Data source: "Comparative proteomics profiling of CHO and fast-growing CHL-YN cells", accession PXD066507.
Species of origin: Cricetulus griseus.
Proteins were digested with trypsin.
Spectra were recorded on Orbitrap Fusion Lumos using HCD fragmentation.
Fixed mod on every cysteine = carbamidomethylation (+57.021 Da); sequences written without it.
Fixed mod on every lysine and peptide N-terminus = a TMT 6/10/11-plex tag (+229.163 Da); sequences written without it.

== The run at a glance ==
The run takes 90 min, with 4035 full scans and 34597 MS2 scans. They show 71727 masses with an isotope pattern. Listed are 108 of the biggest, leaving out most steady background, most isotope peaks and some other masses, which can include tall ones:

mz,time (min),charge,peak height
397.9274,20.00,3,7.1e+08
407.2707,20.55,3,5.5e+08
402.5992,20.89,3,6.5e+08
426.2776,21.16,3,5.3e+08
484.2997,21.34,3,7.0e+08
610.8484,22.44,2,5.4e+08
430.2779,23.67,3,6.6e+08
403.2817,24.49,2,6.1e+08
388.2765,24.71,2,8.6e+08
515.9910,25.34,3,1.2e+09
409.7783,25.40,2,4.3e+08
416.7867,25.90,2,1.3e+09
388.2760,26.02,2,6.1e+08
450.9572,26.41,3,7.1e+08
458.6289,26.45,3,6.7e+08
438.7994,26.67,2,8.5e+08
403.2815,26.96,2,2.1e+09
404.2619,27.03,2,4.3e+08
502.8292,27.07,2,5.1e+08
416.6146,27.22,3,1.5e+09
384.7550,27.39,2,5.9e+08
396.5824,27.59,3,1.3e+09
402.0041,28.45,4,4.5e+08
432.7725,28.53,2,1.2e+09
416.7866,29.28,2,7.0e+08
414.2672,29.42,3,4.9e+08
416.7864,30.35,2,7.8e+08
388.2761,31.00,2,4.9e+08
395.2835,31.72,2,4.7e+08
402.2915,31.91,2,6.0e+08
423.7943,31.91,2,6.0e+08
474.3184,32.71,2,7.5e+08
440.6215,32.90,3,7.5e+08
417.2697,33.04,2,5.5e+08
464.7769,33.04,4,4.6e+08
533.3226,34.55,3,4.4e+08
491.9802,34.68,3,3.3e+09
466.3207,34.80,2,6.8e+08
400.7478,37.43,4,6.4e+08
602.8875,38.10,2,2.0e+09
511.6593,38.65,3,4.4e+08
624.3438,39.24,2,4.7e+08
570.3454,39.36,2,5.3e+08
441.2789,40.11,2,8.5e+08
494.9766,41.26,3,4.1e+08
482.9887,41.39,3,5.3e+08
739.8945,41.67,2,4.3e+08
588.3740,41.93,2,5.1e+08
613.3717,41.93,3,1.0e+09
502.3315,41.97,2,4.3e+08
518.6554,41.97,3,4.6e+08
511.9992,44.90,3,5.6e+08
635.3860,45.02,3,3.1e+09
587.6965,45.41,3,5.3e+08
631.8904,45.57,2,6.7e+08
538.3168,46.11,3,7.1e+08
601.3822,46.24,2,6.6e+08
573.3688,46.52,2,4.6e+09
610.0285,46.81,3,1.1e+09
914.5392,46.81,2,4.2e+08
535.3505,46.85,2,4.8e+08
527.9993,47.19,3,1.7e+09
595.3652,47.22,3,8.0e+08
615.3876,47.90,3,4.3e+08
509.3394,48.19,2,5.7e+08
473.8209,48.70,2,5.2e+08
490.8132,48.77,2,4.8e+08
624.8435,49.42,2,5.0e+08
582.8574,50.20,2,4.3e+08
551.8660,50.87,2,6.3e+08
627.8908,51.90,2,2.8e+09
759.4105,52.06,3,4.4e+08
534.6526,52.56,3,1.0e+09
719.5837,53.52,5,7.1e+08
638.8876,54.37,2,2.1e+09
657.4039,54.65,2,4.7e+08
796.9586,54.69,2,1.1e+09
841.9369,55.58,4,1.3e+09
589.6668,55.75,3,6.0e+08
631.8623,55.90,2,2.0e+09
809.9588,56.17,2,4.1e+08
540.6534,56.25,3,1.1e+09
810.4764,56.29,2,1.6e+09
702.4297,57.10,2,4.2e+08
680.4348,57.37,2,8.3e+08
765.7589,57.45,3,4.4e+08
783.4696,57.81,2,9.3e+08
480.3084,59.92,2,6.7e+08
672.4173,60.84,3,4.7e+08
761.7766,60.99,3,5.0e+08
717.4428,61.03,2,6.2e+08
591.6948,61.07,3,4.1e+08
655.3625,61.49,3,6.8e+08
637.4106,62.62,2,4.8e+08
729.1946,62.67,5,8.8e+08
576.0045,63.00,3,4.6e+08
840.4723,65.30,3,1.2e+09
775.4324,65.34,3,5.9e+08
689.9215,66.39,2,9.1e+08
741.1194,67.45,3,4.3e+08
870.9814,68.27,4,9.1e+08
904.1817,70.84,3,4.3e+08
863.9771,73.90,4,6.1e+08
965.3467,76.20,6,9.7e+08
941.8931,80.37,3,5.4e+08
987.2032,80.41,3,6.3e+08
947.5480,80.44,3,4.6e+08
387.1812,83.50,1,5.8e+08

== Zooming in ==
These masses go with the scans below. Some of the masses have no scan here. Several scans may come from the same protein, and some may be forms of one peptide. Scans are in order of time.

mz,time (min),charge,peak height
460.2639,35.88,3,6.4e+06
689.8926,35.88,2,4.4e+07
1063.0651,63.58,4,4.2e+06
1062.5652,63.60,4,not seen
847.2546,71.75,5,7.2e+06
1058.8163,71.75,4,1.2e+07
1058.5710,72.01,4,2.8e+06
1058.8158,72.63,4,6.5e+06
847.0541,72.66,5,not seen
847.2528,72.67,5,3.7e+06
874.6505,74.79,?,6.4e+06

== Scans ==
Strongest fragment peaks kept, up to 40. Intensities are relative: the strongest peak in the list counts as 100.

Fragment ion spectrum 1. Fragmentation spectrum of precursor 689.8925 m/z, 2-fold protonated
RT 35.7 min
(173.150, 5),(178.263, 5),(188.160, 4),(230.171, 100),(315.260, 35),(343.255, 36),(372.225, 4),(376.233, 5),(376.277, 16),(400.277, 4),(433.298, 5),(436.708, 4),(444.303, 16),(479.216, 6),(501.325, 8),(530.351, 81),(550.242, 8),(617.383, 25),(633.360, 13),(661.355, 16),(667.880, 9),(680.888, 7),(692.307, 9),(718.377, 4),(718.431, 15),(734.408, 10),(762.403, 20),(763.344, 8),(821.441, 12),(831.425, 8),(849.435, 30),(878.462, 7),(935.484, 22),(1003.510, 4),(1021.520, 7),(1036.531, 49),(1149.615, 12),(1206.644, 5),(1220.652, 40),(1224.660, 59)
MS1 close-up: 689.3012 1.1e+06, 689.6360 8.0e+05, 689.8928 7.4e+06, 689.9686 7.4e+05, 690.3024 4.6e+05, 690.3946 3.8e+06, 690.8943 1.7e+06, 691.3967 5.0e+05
Sequences that fit: {"ITGCTSPGK": "very strong"}
From: T-complex protein 1 subunit delta (Cct4, A0A8C2MDL6)
Annotated peaks:
230.171	whole tag
315.260	a1+
343.255	b1+
376.277	y1+
433.298	y2+
444.303	b2+
501.325	b3+
530.351	y3+
617.383	y4+
633.360	a4+
661.355	b4+
680.888	p-H2O++
718.431	y5+
734.408	a5+
762.403	b5+
821.441	a6+
831.425	b6-H2O+
849.435	b6+
878.462	y6+
935.484	y7+
1003.510	b8+
1036.531	y8+

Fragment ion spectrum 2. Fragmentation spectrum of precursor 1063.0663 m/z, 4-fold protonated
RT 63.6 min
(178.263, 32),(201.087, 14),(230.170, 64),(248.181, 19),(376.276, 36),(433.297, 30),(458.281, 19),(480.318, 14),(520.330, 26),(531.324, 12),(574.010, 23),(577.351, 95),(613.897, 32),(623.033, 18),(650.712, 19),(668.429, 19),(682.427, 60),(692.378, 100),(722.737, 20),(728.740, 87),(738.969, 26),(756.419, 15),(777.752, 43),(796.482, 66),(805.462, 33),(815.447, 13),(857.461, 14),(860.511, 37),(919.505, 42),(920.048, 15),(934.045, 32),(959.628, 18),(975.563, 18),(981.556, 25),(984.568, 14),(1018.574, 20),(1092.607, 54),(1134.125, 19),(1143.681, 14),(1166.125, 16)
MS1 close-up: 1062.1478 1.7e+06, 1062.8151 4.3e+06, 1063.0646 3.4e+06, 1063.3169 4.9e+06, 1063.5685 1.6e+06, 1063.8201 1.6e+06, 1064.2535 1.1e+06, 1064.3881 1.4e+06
Sequences that fit: {"TIGTKPVAHIDQFTTDM[+15.9949]LGSAELAEEVNLN[+0.9840]GSGK at M+1": "strong"}
From: T-complex protein 1 subunit delta (Cct4, A0A8C2MDL6)
Annotated peaks:
201.087	int AE
230.170	whole tag
376.276	y1+
433.297	y2+
480.318	b5++
520.330	y3+
531.324	b11+++
574.010	b12+++
577.351	y4+
613.897	b8++
623.033	b13+++
682.427	b9++
692.378	y5+
728.740	b16+++
738.969	b10++
777.752	b17+++
796.482	b11++
805.462	y6+
815.447	b18+++
860.511	b12++
919.505	y7+
934.045	b13++
959.628	b5+
975.563	b14-H2O++
984.568	b14++
1018.574	y8+
1092.607	b16++
1166.125	b17++

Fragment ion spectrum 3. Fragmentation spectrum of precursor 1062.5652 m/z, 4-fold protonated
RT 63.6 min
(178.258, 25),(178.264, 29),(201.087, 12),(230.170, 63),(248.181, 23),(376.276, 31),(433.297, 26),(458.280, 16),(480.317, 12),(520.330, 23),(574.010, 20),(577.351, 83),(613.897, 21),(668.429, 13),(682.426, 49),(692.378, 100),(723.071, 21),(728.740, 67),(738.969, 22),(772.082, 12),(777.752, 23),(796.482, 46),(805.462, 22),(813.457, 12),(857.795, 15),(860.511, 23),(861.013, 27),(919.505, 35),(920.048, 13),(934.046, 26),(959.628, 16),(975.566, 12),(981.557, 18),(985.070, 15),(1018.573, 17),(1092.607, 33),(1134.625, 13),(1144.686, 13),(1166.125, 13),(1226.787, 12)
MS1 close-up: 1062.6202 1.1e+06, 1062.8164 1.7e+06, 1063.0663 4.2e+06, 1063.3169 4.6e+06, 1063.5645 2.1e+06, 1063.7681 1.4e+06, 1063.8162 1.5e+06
Sequences that fit: {"TIGTKPVAHIDQFTTDM[+15.9949]LGSAELAEEVNLNGSGK": "strong"}
From: T-complex protein 1 subunit delta (Cct4, A0A8C2MDL6)
Annotated peaks:
201.087	int AE
230.170	whole tag
376.276	y1+
433.297	y2+
480.317	b5++
520.330	y3+
574.010	b12+++
577.351	y4+
613.897	b8++
682.426	b9++
728.740	b16+++
738.969	b10++
777.752	b17+++
796.482	b11++
860.511	b12++
861.013	b12++ 13C
934.046	b13++
959.628	b5+
975.566	b14-H2O++
1092.607	b16++
1166.125	b17++
1226.787	b8+

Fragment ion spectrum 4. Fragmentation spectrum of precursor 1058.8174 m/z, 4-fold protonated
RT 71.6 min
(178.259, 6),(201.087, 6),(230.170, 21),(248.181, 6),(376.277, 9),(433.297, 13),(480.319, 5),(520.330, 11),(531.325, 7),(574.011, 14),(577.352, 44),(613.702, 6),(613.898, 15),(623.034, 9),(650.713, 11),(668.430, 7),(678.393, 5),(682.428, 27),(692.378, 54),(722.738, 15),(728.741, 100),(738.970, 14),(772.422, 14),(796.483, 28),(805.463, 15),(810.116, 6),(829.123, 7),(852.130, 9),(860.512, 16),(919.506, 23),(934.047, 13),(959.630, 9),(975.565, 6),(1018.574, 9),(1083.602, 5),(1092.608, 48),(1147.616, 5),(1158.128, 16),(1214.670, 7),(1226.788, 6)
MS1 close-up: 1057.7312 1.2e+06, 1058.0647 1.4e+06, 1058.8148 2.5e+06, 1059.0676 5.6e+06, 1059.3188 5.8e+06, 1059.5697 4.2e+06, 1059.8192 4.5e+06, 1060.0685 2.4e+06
Relative to scan 3, the neutral mass is about 14.99 Da lighter. The peaks in common include that scan's b12+++, b13++, b16++, b16+++, y1+, y2+, y3+ and y4+.
Sequences that fit: {"TIGTKPVAHIDQFTTDMLGSAELAEEVNLN[+0.9840]GSGK": "very strong"}
From: T-complex protein 1 subunit delta (Cct4, A0A8C2MDL6)
Annotated peaks:
201.087	int AE
230.170	whole tag
376.277	y1+
433.297	y2+
480.319	b5++
520.330	y3+
531.325	b11+++
574.011	b12+++
577.352	y4+
613.898	b8++
623.034	b13+++
682.428	b9++
692.378	y5+
728.741	b16+++
738.970	b10++
772.422	b17+++
796.483	b11++
805.463	y6+
810.116	b18+++
829.123	b19+++
860.512	b12++
919.506	y7+
934.047	b13++
959.630	b5+
975.565	b14-H2O++
1018.574	y8+
1083.602	b16-H2O++
1092.608	b16++
1147.616	y9+
1158.128	b17++
1214.670	b18++
1226.788	b8+

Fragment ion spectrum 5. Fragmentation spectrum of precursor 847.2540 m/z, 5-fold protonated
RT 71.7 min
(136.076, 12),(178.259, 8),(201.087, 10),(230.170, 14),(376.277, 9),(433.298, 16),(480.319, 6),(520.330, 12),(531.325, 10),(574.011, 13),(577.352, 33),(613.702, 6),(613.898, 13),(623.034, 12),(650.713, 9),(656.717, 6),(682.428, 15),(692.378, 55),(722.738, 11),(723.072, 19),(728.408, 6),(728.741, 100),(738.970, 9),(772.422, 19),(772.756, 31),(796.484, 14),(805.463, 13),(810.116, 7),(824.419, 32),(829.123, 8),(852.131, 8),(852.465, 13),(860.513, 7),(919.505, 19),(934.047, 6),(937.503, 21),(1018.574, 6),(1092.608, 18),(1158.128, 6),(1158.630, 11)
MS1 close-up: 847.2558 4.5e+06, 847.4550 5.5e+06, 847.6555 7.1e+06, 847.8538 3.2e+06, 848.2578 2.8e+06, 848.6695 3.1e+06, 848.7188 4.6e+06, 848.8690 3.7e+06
Same neutral mass as scan 4, at another charge and at about the same time. Recurring here: that scan's y1+, y2+, y3+, y4+, y5+, y6+, y7+ and y8+.
Sequences that fit: {"TIGTKPVAHIDQFTTDMLGSAELAEEVNLN[+0.9840]GSGK": "very strong"}
From: T-complex protein 1 subunit delta (Cct4, A0A8C2MDL6)
Annotated peaks:
201.087	int AE
230.170	whole tag
376.277	y1+
433.298	y2+
480.319	b5++
520.330	y3+
531.325	b11+++
574.011	b12+++
577.352	y4+
613.898	b8++
623.034	b13+++
656.717	b14+++
682.428	b9++
692.378	y5+
728.741	b16+++
738.970	b10++
772.422	b17+++
772.756	b17+++ 13C
796.484	b11++
805.463	y6+
810.116	b18+++
829.123	b19+++
860.513	b12++
919.505	y7+
934.047	b13++
1018.574	y8+
1092.608	b16++
1158.128	b17++
1158.630	b17++ 13C

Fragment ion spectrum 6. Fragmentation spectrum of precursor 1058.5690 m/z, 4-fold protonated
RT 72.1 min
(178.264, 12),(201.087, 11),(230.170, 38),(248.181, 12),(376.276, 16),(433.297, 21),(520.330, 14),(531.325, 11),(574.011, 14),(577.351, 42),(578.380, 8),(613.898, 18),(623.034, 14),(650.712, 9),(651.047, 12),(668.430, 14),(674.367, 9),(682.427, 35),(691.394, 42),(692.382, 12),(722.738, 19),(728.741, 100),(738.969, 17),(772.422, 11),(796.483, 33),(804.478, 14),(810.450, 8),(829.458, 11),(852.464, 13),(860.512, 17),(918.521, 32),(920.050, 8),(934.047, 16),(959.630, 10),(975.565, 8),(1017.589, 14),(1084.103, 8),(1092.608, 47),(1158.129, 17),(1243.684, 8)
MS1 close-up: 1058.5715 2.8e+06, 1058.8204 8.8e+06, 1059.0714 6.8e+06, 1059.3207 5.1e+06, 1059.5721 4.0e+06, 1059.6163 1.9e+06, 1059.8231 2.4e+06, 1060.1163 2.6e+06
Relative to scan 5, the neutral mass is about 0.99 Da lighter. Shared peaks include scan 5's b16++, b16+++, b17++, b17+++, y1+, y2+, y3+ and y4+. Shifted by that mass: that scan's y5+ to 691.394, y6+ to 804.478, y7+ to 918.521, y8+ to 1017.589.
Sequences that fit: {"TIGTKPVAHIDQFTTDMLGSAELAEEVNLNGSGK": "very strong"}
From: T-complex protein 1 subunit delta (Cct4, A0A8C2MDL6)
Annotated peaks:
201.087	int AE
230.170	whole tag
376.276	y1+
433.297	y2+
520.330	y3+
531.325	b11+++
574.011	b12+++
577.351	y4+
578.380	b7++
613.898	b8++
623.034	b13+++
674.367	y5-NH3+
682.427	b9++
691.394	y5+
728.741	b16+++
738.969	b10++
772.422	b17+++
796.483	b11++
804.478	y6+
860.512	b12++
918.521	y7+
934.047	b13++
959.630	b5+
975.565	b14-H2O++
1017.589	y8+
1084.103	b16-NH3++
1092.608	b16++
1158.129	b17++

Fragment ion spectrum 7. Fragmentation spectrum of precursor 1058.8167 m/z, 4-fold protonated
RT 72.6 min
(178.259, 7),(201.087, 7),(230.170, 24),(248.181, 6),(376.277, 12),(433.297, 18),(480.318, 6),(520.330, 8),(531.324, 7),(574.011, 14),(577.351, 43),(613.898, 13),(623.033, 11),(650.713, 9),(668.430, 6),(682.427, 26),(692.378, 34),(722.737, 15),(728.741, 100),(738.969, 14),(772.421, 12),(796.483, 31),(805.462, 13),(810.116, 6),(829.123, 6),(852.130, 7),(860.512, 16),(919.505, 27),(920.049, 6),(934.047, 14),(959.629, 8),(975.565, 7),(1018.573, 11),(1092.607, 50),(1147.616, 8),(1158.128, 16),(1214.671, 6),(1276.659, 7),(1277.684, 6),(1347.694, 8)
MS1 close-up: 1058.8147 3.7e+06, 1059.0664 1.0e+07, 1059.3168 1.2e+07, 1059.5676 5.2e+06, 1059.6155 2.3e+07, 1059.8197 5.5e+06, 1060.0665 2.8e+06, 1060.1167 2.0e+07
Same precursor as scan 4. The peaks in common include that scan's y2+, y3+, y4+, y5+, y6+, y7+, y8+ and y9+.
Sequences that fit: {"TIGTKPVAHIDQFTTDMLGSAELAEEVNLN[+0.9840]GSGK": "very strong"}
From: T-complex protein 1 subunit delta (Cct4, A0A8C2MDL6)
Annotated peaks:
201.087	int AE
230.170	whole tag
376.277	y1+
433.297	y2+
480.318	b5++
520.330	y3+
531.324	b11+++
574.011	b12+++
577.351	y4+
613.898	b8++
623.033	b13+++
682.427	b9++
692.378	y5+
728.741	b16+++
738.969	b10++
772.421	b17+++
796.483	b11++
805.462	y6+
810.116	b18+++
829.123	b19+++
860.512	b12++
919.505	y7+
934.047	b13++
959.629	b5+
975.565	b14-H2O++
1018.573	y8+
1092.607	b16++
1147.616	y9+
1158.128	b17++
1214.671	b18++
1276.659	y10+
1277.684	b20-H2O++
1347.694	y11+

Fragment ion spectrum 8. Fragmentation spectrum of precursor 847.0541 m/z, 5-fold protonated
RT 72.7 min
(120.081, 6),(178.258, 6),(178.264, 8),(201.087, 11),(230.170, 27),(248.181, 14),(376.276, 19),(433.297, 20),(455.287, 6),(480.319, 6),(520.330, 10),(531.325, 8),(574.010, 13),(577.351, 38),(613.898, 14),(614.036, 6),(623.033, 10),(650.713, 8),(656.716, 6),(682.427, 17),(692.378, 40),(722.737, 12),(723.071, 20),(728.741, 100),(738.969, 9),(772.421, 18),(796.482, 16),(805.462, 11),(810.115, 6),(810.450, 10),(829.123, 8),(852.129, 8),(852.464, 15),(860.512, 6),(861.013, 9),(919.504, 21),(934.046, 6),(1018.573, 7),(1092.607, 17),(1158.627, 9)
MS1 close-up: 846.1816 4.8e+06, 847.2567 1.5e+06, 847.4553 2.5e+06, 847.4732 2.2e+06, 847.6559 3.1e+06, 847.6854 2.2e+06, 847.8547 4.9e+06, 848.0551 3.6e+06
The same neutral mass as scan 6, in a different charge state. Shared peaks include scan 6's b13+++, b16++, b16+++, b17+++, y1+, y2+, y3+ and y4+.
Sequences that fit: {"TIGTKPVAHIDQFTTDMLGSAELAEEVNLNGSGK": "strong"}
From: T-complex protein 1 subunit delta (Cct4, A0A8C2MDL6)
Annotated peaks:
120.081	F immonium
201.087	int AE
230.170	whole tag
376.276	y1+
433.297	y2+
455.287	b9+++
480.319	b5++
520.330	y3+
531.325	b11+++
574.010	b12+++
577.351	y4+
613.898	b8++
623.033	b13+++
656.716	b14+++
682.427	b9++
728.741	b16+++
738.969	b10++
772.421	b17+++
796.482	b11++
810.115	b18+++
810.450	b18+++ 13C
829.123	b19+++
860.512	b12++
861.013	b12++ 13C
934.046	b13++
1092.607	b16++

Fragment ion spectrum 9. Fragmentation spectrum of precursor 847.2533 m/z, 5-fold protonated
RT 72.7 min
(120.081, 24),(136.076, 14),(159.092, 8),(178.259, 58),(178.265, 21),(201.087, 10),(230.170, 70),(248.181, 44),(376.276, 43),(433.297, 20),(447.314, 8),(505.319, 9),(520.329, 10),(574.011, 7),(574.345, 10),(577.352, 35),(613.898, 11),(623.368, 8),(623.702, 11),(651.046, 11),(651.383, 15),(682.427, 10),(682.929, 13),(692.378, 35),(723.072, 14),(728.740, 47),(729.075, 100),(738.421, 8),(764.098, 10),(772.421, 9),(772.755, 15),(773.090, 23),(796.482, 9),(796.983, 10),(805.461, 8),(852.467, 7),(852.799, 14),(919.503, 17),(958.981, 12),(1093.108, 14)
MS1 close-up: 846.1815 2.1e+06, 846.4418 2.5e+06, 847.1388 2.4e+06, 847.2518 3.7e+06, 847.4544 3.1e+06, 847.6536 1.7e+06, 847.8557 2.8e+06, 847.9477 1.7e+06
Same precursor as scan 5. Shared peaks include that scan's b17+++, y1+, y2+, y3+, y4+, y5+, y6+ and y7+.
Sequences that fit: {"TIGTKPVAHIDQFTTDMLGSAELAEEVNLN[+0.9840]GSGK": "strong"}
From: T-complex protein 1 subunit delta (Cct4, A0A8C2MDL6)
Annotated peaks:
120.081	F immonium
230.170	whole tag
376.276	y1+
433.297	y2+
520.329	y3+
574.011	b12+++
574.345	b12+++ 13C
577.352	y4+
613.898	b8++
682.427	b9++
682.929	b9++ 13C
692.378	y5+
728.740	b16+++
729.075	b16+++ 13C
772.421	b17+++
772.755	b17+++ 13C
773.090	b17+++ 13C2
796.482	b11++
796.983	b11++ 13C
805.461	y6+
919.503	y7+

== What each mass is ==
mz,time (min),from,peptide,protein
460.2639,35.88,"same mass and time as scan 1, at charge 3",ITGCTSPGK,Cct4
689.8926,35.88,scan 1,ITGCTSPGK,Cct4
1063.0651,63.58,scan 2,TIGTKPVAHIDQFTTDM[+15.9949]LGSAELAEEVNLN[+0.9840]GSGK at M+1,Cct4
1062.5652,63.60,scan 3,TIGTKPVAHIDQFTTDM[+15.9949]LGSAELAEEVNLNGSGK,Cct4
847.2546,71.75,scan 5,TIGTKPVAHIDQFTTDMLGSAELAEEVNLN[+0.9840]GSGK,Cct4
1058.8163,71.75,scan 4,TIGTKPVAHIDQFTTDMLGSAELAEEVNLN[+0.9840]GSGK,Cct4
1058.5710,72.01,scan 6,TIGTKPVAHIDQFTTDMLGSAELAEEVNLNGSGK,Cct4
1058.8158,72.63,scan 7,TIGTKPVAHIDQFTTDMLGSAELAEEVNLN[+0.9840]GSGK,Cct4
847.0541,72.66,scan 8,TIGTKPVAHIDQFTTDMLGSAELAEEVNLNGSGK,Cct4
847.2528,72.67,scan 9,TIGTKPVAHIDQFTTDMLGSAELAEEVNLN[+0.9840]GSGK,Cct4
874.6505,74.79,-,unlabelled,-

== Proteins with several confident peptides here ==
- Scans 1, 2, 3, 4, 5, 6, 7, 8 and 9: 2 peptides of T-complex protein 1 subunit delta (Cct4, A0A8C2MDL6). These scans cover residues 339-372 and 376-384 of its 539 residues.